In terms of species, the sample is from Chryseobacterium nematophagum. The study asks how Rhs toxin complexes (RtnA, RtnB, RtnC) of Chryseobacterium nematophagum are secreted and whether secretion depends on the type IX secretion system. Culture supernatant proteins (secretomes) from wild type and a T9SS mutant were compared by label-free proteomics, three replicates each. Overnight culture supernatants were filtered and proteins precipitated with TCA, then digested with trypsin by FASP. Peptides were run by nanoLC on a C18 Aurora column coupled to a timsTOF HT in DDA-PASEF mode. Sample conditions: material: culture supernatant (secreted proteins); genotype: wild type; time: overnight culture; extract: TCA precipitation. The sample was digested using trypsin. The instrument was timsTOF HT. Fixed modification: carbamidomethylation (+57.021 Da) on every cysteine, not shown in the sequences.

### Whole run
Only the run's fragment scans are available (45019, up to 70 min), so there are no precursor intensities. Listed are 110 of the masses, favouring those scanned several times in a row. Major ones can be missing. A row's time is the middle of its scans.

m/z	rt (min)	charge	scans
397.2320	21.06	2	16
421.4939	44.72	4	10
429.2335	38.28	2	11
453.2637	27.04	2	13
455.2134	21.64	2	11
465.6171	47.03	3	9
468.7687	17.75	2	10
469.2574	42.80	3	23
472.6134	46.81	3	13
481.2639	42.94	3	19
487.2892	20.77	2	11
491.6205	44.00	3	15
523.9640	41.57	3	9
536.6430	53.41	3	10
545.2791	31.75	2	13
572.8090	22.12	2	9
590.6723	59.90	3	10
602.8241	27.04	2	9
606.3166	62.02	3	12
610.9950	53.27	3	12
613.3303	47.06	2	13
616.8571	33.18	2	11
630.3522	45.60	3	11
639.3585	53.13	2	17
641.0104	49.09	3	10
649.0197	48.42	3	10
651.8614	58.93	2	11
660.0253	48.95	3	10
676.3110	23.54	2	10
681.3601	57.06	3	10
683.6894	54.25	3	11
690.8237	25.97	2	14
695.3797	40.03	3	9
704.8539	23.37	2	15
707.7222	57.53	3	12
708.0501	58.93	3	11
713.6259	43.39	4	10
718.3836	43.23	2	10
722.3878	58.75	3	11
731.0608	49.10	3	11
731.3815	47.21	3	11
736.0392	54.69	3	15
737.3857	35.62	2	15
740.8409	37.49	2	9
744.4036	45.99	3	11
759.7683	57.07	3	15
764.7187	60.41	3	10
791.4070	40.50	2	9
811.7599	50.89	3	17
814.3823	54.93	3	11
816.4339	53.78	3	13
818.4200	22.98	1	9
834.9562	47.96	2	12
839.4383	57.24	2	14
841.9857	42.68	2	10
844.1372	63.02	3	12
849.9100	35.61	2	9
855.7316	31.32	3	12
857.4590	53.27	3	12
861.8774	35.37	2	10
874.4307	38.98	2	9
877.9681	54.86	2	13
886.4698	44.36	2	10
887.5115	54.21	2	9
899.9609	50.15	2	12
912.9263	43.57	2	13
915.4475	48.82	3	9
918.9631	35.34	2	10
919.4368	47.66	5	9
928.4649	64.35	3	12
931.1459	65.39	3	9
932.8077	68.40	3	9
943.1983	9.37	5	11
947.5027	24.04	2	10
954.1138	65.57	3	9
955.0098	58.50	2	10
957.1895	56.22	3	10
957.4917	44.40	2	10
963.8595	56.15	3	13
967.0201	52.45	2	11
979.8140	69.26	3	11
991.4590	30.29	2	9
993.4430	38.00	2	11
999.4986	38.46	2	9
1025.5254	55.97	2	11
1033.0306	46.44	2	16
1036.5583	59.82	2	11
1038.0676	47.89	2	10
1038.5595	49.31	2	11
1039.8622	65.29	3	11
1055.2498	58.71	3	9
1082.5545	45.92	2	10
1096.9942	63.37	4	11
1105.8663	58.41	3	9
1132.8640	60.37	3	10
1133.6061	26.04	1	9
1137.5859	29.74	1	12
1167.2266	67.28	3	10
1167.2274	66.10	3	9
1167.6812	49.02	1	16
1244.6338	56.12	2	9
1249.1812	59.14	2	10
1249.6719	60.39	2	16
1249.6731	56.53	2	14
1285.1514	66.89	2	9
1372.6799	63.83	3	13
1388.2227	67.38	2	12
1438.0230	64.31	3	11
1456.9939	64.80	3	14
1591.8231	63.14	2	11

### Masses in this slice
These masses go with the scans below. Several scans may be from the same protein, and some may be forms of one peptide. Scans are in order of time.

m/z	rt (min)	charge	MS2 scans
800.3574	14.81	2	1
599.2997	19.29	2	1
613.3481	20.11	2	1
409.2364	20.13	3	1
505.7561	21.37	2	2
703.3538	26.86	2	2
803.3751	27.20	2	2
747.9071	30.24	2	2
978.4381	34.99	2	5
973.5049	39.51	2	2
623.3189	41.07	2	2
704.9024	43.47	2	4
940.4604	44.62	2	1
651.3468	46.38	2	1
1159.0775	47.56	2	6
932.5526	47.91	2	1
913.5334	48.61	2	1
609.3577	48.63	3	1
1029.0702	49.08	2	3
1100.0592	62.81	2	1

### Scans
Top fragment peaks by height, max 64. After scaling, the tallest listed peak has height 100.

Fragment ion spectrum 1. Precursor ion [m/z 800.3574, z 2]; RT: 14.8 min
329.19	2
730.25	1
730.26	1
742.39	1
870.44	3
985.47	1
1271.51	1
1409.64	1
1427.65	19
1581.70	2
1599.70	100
Likeliest peptide: SGCKHCPYGYDKK 60% or another sequence or form 40%
Explained peaks:
ion	m/z
parent	1599.70
y(7)	870.44
b(6)	730.26

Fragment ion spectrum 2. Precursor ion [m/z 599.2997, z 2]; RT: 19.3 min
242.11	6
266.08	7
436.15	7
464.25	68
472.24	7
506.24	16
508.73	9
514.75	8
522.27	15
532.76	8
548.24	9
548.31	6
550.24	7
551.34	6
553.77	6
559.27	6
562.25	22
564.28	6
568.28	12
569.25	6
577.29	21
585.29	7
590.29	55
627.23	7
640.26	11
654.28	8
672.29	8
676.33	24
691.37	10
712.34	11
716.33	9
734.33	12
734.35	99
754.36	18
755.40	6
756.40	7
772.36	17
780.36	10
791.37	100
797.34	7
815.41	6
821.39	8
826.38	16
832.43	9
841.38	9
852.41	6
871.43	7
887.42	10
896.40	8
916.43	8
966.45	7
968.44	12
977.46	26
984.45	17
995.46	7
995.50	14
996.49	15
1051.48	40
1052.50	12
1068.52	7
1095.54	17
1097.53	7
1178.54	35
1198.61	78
Likeliest peptide: TTYRPDGPYK 99%
Explained peaks:
ion	m/z
b(7)	791.37
b(6)	734.35
y(4)	464.25
parent-H2O++	590.29
b(9)	1051.48
y(6)	676.33
y(5)-NH3	562.25
y(8) isotope	996.49
b(4)	522.27
y(8)	995.50
y(7)	832.43
b(6)-H2O	716.33
y(7)-NH3	815.41

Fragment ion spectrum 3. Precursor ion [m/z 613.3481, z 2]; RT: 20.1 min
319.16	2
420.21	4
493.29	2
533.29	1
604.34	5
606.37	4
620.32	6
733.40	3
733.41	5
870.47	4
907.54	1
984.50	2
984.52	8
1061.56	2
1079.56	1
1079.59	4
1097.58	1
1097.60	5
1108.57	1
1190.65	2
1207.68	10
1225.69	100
Likeliest peptide: KINHISITGDK 99%
Explained peaks:
ion	m/z
parent	1225.69
y(9)	984.52
y(6)	620.32
parent-H2O++	604.34
y(10)	1097.60
y(7)	733.41
y(4)	420.21
b(10)	1079.59
y(8)	870.47
b(5)	606.37
b(4)	493.29
y(3)	319.16
y(5)	533.29
b(8)	907.54

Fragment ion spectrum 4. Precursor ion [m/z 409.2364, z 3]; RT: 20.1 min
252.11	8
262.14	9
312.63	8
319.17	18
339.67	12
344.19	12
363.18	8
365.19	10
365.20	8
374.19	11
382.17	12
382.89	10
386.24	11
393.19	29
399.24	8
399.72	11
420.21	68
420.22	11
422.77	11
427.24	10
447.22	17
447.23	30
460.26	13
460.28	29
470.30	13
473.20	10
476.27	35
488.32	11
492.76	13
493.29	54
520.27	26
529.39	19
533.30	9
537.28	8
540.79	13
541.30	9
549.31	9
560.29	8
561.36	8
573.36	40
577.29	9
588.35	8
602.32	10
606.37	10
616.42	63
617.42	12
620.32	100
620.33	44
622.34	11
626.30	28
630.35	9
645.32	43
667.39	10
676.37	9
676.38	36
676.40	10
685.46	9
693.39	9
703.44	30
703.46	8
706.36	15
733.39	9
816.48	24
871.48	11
The same neutral mass as scan 3, at another charge and at about the same time. Recurring here: scan 3's b(4), b(5), y(3), y(4), y(5) and y(6).
Likeliest peptide: KINHISITGDK 99%
Explained peaks:
ion	m/z
y(6)	620.32
y(4)	420.21
b(4)	493.29
b(6)-NH3	676.38
b(4)-NH3	476.27
y(3)	319.17
y(9)++	492.76
y(10)-NH3++	540.79
y(6)-H2O	602.32
b(5)	606.37
y(2)	262.14
y(5)	533.30
y(10)++	549.31
b(5)-H2O	588.35

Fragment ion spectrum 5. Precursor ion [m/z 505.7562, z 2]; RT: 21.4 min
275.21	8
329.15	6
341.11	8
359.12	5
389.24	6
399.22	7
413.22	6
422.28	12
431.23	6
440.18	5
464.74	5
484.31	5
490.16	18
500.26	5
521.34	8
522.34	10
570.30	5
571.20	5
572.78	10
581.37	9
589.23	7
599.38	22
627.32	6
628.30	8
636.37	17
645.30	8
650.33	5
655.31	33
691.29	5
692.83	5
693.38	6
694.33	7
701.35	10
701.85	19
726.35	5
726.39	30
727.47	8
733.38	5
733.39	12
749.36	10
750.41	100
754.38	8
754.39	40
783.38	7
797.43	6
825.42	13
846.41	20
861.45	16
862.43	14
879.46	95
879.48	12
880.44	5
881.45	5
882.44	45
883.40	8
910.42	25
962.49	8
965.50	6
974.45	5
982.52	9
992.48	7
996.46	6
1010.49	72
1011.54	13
Likeliest peptide: MENDVFKK 99%
Explained peaks:
ion	m/z
y(6)	750.41
y(7)	879.46
parent	1010.49
b(4)	490.16
y(5)	636.37
y(7)-H2O	861.45
y(7)-NH3	862.43
y(3)	422.28
y(6)-NH3	733.39
y(2)	275.21
y(4)	521.34
int(END-H2O)	341.11
b(5)	589.23
int(NDV)	329.15
y(7)-H2O++	431.23
int(END)	359.12

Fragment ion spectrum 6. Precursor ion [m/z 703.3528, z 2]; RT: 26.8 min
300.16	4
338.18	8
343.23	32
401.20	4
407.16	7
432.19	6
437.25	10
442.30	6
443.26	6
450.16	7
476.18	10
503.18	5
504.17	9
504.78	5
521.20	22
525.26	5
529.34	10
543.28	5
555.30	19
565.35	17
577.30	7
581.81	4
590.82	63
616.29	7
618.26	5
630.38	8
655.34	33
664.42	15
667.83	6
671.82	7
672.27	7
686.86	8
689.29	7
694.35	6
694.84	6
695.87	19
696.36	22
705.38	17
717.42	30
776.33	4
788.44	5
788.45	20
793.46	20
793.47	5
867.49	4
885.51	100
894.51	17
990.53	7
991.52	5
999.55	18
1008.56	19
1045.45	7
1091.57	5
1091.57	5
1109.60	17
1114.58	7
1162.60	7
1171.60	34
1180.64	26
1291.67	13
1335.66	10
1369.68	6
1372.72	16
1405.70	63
Likeliest peptide: AYGDNPASTSVPVK 99%
Explained peaks:
ion	m/z
y(9)	885.51
parent	1405.70
y(12)	1171.60
y(3)	343.23
y(7)	717.42
b(5)	521.20
y(8)	788.45
y(10)	999.55
y(5)	529.34
b(5)-NH3	504.17
y(6)	630.38
int(YGDN)	450.16
y(11)	1114.58
b(11)-H2O	1045.45
b(4)	407.16
b(7)	689.29
y(12)-H2O++	577.30
b(7)-NH3	672.27
parent-H2O++	694.35
y(13)++	667.83
y(9)++	443.26
y(4)	442.30
parent-NH3++	694.84
b(5)-H2O	503.18
int(PASTSV)	543.28
b(6)	618.26
y(9)-H2O	867.49
b(8)	776.33

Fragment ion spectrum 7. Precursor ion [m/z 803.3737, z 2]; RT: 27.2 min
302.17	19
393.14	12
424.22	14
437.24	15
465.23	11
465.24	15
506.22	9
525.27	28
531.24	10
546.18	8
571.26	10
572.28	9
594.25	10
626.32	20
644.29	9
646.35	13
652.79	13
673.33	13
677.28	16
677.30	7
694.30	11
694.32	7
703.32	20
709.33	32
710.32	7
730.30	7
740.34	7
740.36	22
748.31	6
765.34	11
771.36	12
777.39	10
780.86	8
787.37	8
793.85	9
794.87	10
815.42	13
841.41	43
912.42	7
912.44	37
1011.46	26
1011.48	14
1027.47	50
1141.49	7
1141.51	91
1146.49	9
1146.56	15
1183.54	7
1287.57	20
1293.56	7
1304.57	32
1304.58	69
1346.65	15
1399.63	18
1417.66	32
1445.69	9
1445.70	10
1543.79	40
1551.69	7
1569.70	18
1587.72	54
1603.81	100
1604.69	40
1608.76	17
Likeliest peptide: TSIYNDATNTTNYK 99%
Explained peaks:
ion	m/z
y(10)	1141.51
y(9)	1027.47
y(7)	841.41
y(8)	912.44
y(12)	1417.66
y(12)++	709.33
y(11)	1304.57
y(4)	525.27
y(6)	740.36
y(5)	626.32
b(3)	302.17
b(6)-NH3	677.28
a(4)	437.24
y(3)	424.22
y(11)++	652.79
int(YND)	393.14
b(6)	694.30
b(4)	465.23
b(7)	765.34
y(10)++	571.26
b(7)-NH3	748.31

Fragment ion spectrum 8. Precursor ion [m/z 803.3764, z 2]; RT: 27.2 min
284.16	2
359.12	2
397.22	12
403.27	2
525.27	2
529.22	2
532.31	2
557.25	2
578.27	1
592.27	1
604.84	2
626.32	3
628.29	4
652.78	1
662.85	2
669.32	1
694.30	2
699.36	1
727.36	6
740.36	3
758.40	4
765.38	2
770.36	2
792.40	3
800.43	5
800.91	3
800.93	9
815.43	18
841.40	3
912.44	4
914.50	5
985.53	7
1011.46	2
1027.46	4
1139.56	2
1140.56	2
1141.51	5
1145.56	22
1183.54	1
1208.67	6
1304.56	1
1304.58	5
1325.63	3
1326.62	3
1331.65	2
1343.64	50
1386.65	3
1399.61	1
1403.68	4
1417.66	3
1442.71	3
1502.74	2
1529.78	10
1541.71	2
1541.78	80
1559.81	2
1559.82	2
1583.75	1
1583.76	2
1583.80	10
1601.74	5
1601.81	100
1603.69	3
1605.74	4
Same precursor as scan 7 and at about the same time. Recurring here: scan 7's y(6), y(7), y(8), y(9), y(10), y(11), y(11)++ and y(12).
Likeliest peptide: TSIYNDATNTTNYK 90%
Explained peaks:
ion	m/z
y(10)	1141.51
y(11)	1304.58
parent	1605.74
y(9)	1027.46
y(8)	912.44
y(12)	1417.66
y(6)	740.36
y(7)	841.40
y(5)	626.32
b(3)-H2O	284.16
y(4)	525.27
b(6)	694.30
y(11)++	652.78

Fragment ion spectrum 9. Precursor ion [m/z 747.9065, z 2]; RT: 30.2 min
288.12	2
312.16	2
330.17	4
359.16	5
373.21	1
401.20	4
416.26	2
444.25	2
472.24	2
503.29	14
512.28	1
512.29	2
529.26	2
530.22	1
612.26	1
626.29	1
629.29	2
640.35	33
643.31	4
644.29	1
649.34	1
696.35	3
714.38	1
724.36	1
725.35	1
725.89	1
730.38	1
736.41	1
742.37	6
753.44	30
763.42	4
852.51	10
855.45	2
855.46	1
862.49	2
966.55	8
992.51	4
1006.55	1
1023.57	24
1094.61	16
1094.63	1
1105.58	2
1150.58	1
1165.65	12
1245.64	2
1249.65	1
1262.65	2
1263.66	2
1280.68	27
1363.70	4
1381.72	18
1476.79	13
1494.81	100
Likeliest peptide: ITDAAGNVIHSAVAR 99%
Explained peaks:
ion	m/z
parent	1494.81
y(6)	640.35
y(7)	753.44
y(13)	1280.68
y(10)	1023.57
y(14)	1381.72
y(11)	1094.61
y(5)	503.29
y(12)	1165.65
y(8)	852.51
y(9)	966.55
b(8)	742.37
int(TDAA)	359.16
y(14)-H2O	1363.70
b(3)	330.17
b(4)	401.20
b(10)	992.51
b(7)	643.31
y(13)-NH3	1263.66
int(TDA)	288.12
b(5)	472.24
y(10)++	512.29
y(4)	416.26
y(13)-H2O	1262.65
b(3)-H2O	312.16
a(5)	444.25
b(9)	855.45
b(6)	529.26
y(10)-NH3	1006.55
b(12)	1150.58
a(4)	373.21
b(8)-NH3	725.35
y(7)-NH3	736.41
b(13)	1249.65
a(8)	714.38
b(8)-H2O	724.36

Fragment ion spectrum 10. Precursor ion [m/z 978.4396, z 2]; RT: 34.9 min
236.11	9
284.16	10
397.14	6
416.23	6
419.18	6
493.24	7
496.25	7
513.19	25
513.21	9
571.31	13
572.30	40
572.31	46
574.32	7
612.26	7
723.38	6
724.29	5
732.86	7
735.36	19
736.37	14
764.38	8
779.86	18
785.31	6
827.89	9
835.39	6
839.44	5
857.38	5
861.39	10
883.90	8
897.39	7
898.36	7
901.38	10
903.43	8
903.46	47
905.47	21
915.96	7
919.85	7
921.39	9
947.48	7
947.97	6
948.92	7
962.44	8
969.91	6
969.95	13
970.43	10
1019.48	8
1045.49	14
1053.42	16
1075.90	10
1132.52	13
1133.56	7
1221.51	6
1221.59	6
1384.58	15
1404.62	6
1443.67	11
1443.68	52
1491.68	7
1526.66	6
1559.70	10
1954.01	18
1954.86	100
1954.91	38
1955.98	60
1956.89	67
Likeliest peptide: no confident match

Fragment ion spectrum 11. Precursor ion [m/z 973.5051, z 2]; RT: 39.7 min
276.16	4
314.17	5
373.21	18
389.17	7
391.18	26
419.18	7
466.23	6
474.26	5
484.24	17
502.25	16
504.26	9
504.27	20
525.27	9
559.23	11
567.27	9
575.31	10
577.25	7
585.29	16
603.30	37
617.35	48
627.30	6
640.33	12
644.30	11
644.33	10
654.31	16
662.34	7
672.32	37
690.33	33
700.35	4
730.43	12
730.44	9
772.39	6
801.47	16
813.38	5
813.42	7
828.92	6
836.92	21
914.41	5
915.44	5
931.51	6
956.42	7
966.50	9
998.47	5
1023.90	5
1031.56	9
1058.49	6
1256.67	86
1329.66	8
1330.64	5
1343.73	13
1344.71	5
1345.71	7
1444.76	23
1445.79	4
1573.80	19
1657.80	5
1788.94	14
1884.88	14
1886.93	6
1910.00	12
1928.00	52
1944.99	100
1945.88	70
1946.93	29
Likeliest peptide: SAITETSPQTEAIIIDEK 99%
Explained peaks:
ion	m/z
y(11)	1256.67
y(5)	617.35
b(6)	603.30
b(7)-H2O	672.32
b(7)	690.33
y(3)	391.18
y(13)	1444.76
y(4)	504.27
y(14)	1573.80
b(4)	373.21
b(5)-H2O	484.24
b(5)	502.25
b(6)-H2O	585.29
y(7)	801.47
int(PQTEAI)	640.33
a(6)	575.31
y(6)	730.44
y(9)	1031.56
b(13)	1329.66
a(7)	662.34
int(TETS)	419.18
y(15)-H2O++	828.92
y(15)-NH3	1657.80
a(5)	474.26
b(9)	915.44
b(10)-H2O	998.47
y(2)	276.16

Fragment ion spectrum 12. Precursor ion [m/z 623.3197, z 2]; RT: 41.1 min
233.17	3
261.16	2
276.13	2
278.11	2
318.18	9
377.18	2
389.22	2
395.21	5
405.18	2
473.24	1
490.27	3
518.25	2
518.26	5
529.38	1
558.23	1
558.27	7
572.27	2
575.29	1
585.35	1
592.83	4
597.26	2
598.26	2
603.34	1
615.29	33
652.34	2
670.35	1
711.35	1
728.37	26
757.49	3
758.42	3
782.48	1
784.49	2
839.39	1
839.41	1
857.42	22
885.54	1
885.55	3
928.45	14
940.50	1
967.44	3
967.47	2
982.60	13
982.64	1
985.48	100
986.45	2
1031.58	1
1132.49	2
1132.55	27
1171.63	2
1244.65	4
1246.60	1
Likeliest peptide: IFGAELGYGYR 99%
Explained peaks:
ion	m/z
y(9)	985.48
y(5)	615.29
y(10)	1132.55
y(6)	728.37
y(7)	857.42
y(8)	928.45
b(3)	318.18
y(4)	558.27
b(5)	518.26
y(3)	395.21
a(2)	233.17
a(5)	490.27
b(4)	389.22
b(2)	261.16
int(FGA)	276.13
y(5)-NH3	598.26
int(GYG)	278.11
y(9)-H2O	967.47
y(6)-NH3	711.35
y(7)-H2O	839.41
b(7)-H2O	670.35

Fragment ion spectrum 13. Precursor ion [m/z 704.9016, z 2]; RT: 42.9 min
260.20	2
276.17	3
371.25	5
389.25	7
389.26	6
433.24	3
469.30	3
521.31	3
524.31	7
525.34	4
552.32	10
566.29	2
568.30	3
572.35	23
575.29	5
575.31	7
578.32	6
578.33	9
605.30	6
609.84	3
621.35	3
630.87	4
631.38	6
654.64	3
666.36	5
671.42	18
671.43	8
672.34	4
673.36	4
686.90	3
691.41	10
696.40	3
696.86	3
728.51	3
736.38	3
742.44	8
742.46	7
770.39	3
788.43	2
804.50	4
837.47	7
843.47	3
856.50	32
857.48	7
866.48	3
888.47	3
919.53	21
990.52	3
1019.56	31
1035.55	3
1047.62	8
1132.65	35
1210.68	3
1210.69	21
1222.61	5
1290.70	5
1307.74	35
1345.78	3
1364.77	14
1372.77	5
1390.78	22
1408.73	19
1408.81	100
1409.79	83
Likeliest peptide: TPYKDLLGFNIK 99%
Explained peaks:
ion	m/z
y(11)	1307.74
y(10)	1210.69
y(8)	919.53
y(6)	691.41
y(5)	578.33
y(9)	1047.62
y(9)++	524.31
b(5)	605.30
y(11)-NH3	1290.70
b(10)++	575.29
y(7)	804.50
b(9)	1035.55
y(4)	521.31
b(8)	888.47
y(2)	260.20
b(10)-H2O++	566.29
Probably co-isolated: FKLYNAVGQLVR, 2+, precursor 704.40. Ions: b(2) 276.17, b(4) 552.32, y(5) 572.35, y(7) 742.46, y(8) 856.50, y(10) 1132.65

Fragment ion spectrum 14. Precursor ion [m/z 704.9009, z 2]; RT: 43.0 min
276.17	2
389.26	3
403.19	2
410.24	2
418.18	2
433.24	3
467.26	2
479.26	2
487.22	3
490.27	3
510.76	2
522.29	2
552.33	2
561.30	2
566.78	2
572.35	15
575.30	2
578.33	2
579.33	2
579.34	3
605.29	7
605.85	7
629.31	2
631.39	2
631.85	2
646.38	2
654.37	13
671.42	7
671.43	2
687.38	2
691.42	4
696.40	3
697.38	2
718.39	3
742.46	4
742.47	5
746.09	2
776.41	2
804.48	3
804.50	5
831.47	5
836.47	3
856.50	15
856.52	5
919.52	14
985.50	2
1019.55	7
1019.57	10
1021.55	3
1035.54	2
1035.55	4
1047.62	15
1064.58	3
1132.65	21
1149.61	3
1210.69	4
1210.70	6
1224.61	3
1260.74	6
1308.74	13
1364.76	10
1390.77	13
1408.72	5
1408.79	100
Same precursor as scan 13 and at about the same time. Recurring here: that scan's b(9), b(10)++, y(5), y(6), y(7), y(8), y(9) and y(10).
Likeliest peptide: TPYKDLLGFNIK 99%
Explained peaks:
ion	m/z
parent	1408.79
y(9)	1047.62
y(8)	919.52
y(11)++	654.37
b(5)	605.29
y(10)++	605.85
y(7)	804.50
b(7)	831.47
y(6)	691.42
b(9)	1035.55
y(10)	1210.69
b(6)	718.39
b(10)	1149.61
b(4)	490.27
y(5)-NH3	561.30
b(10)++	575.30
b(11)++	631.85
y(5)	578.33
b(10)-NH3++	566.78
Probably co-isolated: FKLYNAVGQLVR, 2+, precursor 704.40. Ions: y(5) 572.35, y(6) 671.42, y(7) 742.46, b(7) 836.47, y(8) 856.50, y(9) 1019.57, b(9) 1021.55, y(10) 1132.65

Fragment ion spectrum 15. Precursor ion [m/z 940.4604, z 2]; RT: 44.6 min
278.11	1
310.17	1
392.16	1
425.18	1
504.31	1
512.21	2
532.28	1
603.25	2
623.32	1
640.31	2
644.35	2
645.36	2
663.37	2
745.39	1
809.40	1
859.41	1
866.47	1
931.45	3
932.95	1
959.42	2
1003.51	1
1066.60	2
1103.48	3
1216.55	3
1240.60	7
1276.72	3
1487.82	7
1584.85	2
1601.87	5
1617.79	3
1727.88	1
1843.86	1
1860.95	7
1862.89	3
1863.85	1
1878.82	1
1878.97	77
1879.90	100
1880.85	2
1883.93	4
Likeliest peptide: NFYSKPIASFNWDYK 90%
Explained peaks:
ion	m/z
parent	1879.90
y(10)	1240.60
parent-H2O++	931.45
b(4)	512.21
b(5)	640.31
y(7)	959.42
b(3)	425.18
y(2)	310.17

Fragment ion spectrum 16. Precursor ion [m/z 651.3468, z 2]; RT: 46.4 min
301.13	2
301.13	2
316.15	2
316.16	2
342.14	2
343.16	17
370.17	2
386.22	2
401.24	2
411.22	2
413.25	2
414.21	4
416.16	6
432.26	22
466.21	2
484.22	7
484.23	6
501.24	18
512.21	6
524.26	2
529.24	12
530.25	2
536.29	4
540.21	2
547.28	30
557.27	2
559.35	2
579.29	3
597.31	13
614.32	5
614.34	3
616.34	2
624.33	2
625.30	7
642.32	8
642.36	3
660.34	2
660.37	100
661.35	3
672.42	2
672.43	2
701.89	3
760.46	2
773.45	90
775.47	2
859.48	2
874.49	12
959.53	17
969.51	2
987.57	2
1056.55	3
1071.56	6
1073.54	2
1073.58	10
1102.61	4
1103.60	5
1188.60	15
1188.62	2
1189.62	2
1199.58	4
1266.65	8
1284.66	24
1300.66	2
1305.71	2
Likeliest peptide: IDNWIIDGVTR 99%
Explained peaks:
ion	m/z
y(6)	660.37
y(7)	773.45
y(5)	547.28
y(4)	432.26
a(4)	501.24
b(3)	343.16
y(8)	959.53
y(10)	1188.60
b(4)	529.24
y(9)	1073.58
b(5)	642.32
b(5)-NH3	625.30
int(DNW)	416.16
b(4)-NH3	512.21
a(5)	614.32
int(NWI)	414.21
y(9)-NH3	1056.55
y(6)-H2O	642.36
int(NW)	301.13
y(5)-NH3	530.25
int(WII)	413.25

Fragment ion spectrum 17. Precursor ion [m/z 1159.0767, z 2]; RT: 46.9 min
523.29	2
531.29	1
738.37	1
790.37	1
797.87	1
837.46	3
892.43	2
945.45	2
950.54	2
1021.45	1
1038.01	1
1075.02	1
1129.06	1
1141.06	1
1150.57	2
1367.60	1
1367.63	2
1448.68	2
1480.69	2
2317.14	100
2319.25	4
Likeliest peptide: VASGIYFVLMTNEDGSDKATAK 60% or another sequence or form 40%
Explained peaks:
ion	m/z
parent	2317.14
b(8)	837.46
b(9)	950.54
y(9)	892.43
y(14)	1480.69
parent-NH3++	1150.57
y(17)++	945.45
y(13)	1367.60
b(7)	738.37
y(15)++	790.37

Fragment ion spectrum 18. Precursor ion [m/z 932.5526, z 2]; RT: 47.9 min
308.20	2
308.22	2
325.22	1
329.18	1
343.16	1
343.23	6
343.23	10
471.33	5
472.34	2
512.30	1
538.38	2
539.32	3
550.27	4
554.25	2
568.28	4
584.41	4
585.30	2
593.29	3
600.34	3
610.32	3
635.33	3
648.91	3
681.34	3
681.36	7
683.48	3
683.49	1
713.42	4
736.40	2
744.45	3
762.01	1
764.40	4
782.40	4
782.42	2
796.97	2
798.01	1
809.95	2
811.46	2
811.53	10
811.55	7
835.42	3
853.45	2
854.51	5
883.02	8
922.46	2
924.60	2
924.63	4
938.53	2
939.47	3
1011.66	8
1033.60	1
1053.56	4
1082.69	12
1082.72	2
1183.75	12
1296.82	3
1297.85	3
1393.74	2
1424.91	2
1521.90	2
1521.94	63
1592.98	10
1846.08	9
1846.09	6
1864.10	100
Likeliest peptide: VGDAPQLTASLGAVLKPVK 99%
Explained peaks:
ion	m/z
parent	1864.10
y(15)	1521.94
y(12)	1183.75
y(11)	1082.69
y(8)	811.53
y(16)	1592.98
y(3)	343.23
y(18)++	883.02
y(10)	1011.66
b(7)	681.36
y(17)++	854.51
y(4)	471.33
b(8)	782.40
y(5)	584.41
b(6)-H2O	550.27
b(6)	568.28
y(9)	924.63
b(8)-H2O	764.40
b(11)	1053.56
y(13)++	648.91
b(9)-H2O	835.42
y(6)	683.48
y(13)	1296.82
b(9)	853.45
b(10)-H2O	922.46
y(16)++	796.97
y(14)	1424.91
b(17)++	809.95
y(3)-H2O	325.22
b(4)	343.16
int(ASLG)	329.18

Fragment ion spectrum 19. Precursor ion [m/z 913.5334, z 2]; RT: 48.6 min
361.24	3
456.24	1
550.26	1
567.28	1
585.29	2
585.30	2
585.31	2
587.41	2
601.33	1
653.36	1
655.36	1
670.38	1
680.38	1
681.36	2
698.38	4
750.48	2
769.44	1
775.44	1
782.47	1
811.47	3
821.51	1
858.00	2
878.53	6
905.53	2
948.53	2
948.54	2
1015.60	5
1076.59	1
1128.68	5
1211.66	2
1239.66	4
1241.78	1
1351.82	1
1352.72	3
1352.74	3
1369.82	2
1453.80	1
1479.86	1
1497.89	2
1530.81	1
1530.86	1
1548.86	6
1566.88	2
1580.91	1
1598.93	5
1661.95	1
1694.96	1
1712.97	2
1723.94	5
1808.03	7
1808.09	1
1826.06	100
Likeliest peptide: INTQQLIHGAYLITIK 99%
Explained peaks:
ion	m/z
parent	1826.06
y(8)	878.53
b(14)-H2O	1548.86
y(10)	1128.68
y(9)	1015.60
y(14)	1598.93
b(6)	698.38
b(11)	1239.66
y(3)	361.24
b(12)	1352.72
b(7)	811.47
y(6)	750.48
y(12)	1369.82
b(8)	948.53
y(13)	1497.89
b(6)-NH3	681.36
y(15)	1712.97
y(5)	587.41
b(5)	585.29
a(11)	1211.66
b(14)	1566.88
b(6)-H2O	680.38
y(15)-H2O	1694.96
b(10)	1076.59
y(13)-H2O	1479.86
b(15)-H2O	1661.95
y(11)	1241.78
y(14)-H2O	1580.91
b(5)-H2O	567.28
y(7)	821.51
y(12)-H2O	1351.82
b(14)-NH3++	775.44

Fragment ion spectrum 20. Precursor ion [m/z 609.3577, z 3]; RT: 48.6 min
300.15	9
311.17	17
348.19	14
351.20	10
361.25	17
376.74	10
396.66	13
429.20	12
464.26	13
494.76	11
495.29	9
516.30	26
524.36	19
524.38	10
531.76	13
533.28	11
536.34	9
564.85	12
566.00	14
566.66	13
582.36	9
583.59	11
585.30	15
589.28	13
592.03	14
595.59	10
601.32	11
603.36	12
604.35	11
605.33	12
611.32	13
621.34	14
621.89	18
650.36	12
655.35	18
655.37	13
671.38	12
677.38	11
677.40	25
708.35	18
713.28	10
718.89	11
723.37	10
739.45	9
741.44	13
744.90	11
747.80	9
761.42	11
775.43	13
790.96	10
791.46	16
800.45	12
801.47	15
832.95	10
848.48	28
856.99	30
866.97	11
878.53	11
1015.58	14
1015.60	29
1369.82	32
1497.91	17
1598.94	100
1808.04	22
The same neutral mass as scan 19, at another charge and at about the same time. Recurring here: that scan's b(5), y(3), y(8), y(9), y(12) and y(14).
Likeliest peptide: INTQQLIHGAYLITIK 99%
Explained peaks:
ion	m/z
y(14)	1598.94
y(12)	1369.82
y(15)++	856.99
y(15)-NH3++	848.48
y(3)	361.25
b(3)-H2O	311.17
y(14)-NH3++	791.46
b(5)	585.30
int(AYL)	348.19
y(9)	1015.58
b(14)-NH3++	775.43
b(11)-H2O++	611.32
parent-H2O+++	603.36
y(10)++	564.85
b(9)-NH3++	494.76
y(8)	878.53
y(14)-H2O++	790.96

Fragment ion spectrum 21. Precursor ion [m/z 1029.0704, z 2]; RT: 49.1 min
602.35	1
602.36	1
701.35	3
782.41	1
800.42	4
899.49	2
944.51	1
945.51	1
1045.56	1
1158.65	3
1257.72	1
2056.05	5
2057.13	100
Likeliest peptide: SKDIEQVVITGVADIAKDR 90%
Explained peaks:
ion	m/z
parent	2057.13
b(7)	800.42
y(11)	1158.65
b(6)	701.35
b(8)	899.49
y(10)	1045.56
y(5)	602.36
y(12)	1257.72
b(7)-H2O	782.41
y(9) isotope	945.51
y(9)	944.51

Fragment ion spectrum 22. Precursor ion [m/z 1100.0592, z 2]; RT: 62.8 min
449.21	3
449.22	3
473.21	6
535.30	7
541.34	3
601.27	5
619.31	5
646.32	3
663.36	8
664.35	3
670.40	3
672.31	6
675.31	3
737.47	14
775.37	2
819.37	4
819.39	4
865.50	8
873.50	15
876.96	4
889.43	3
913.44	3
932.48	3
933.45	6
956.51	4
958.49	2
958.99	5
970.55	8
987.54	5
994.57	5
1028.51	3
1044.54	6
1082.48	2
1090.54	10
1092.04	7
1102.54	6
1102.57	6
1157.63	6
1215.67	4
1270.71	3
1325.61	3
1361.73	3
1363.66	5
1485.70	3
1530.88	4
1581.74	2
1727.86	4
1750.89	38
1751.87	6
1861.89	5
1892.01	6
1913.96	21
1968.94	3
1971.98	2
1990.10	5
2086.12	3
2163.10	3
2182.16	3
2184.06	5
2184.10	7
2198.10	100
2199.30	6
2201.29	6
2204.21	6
Likeliest peptide: WVYPEYFLNNPIQFNVR 99%
Explained peaks:
ion	m/z
y(14)	1750.89
y(15)	1913.96
y(7)	873.50
y(5)	663.36
y(4)	535.30
y(8)	987.54
y(11)	1361.73
b(3)	449.22

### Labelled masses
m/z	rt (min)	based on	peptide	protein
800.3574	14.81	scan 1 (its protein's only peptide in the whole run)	SGCKHCPYGYDKK (uncertain)	Uncharacterized protein (A0A3M7TE08), if the peptide is right (rests on one peptide)
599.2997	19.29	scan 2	TTYRPDGPYK	T9SS C-terminal target domain-containing protein (A0A3M7L9A0)
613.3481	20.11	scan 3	KINHISITGDK	T9SS C-terminal target domain-containing protein (A0A3M7L9A0)
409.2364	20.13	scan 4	KINHISITGDK	T9SS C-terminal target domain-containing protein (A0A3M7L9A0)
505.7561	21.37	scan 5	MENDVFKK	T9SS C-terminal target domain-containing protein (A0A3M7L9A0)
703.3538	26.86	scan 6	AYGDNPASTSVPVK	T9SS C-terminal target domain-containing protein (A0A3M7L9A0)
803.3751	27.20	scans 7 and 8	TSIYNDATNTTNYK	TonB-dependent receptor (A0A3M7LE47)
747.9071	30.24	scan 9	ITDAAGNVIHSAVAR	T9SS C-terminal target domain-containing protein (A0A3M7L9A0)
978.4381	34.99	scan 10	unknown	-
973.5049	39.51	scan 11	SAITETSPQTEAIIIDEK	T9SS C-terminal target domain-containing protein (A0A3M7L9A0)
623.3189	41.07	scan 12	IFGAELGYGYR	TonB-dependent receptor (A0A3M7LE47)
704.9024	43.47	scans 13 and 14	TPYKDLLGFNIK	TonB-dependent receptor (A0A3M7LE47)
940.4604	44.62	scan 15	NFYSKPIASFNWDYK	TonB-dependent receptor (A0A3M7LE47)
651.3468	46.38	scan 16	IDNWIIDGVTR	TonB-dependent receptor (A0A3M7LE47)
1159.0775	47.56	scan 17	VASGIYFVLMTNEDGSDKATAK (uncertain)	T9SS C-terminal target domain-containing protein (A0A3M7L9A0), if the peptide is right
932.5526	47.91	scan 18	VGDAPQLTASLGAVLKPVK	TonB-dependent receptor (A0A3M7LE47)
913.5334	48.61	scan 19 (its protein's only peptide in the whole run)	INTQQLIHGAYLITIK	T9SS C-terminal target domain-containing protein (A0A3M7L8Y9) (rests on one peptide)
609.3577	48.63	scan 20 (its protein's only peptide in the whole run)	INTQQLIHGAYLITIK	T9SS C-terminal target domain-containing protein (A0A3M7L8Y9) (rests on one peptide)
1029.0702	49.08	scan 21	SKDIEQVVITGVADIAKDR	TonB-dependent receptor (A0A3M7LE47)
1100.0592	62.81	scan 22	WVYPEYFLNNPIQFNVR	T9SS C-terminal target domain-containing protein (A0A3M7L9A0)

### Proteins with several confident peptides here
- Scans 2, 3, 4, 5, 6, 9, 11 and 22: 7 peptides of T9SS C-terminal target domain-containing protein (D1632_15845, A0A3M7L9A0). These scans cover residues 119-129, 301-310, 351-367, 396-403, 491-504, 544-561 and 685-699 of its 741 residues. Scan 17 may belong here too.
- Scans 7, 8, 12, 13, 14, 15, 16, 18 and 21: 7 peptides of TonB-dependent receptor (D1632_03275, A0A3M7LE47). These scans cover residues 34-52, 298-312, 525-535, 549-560, 606-616, 727-745 and 830-843 of its 867 residues.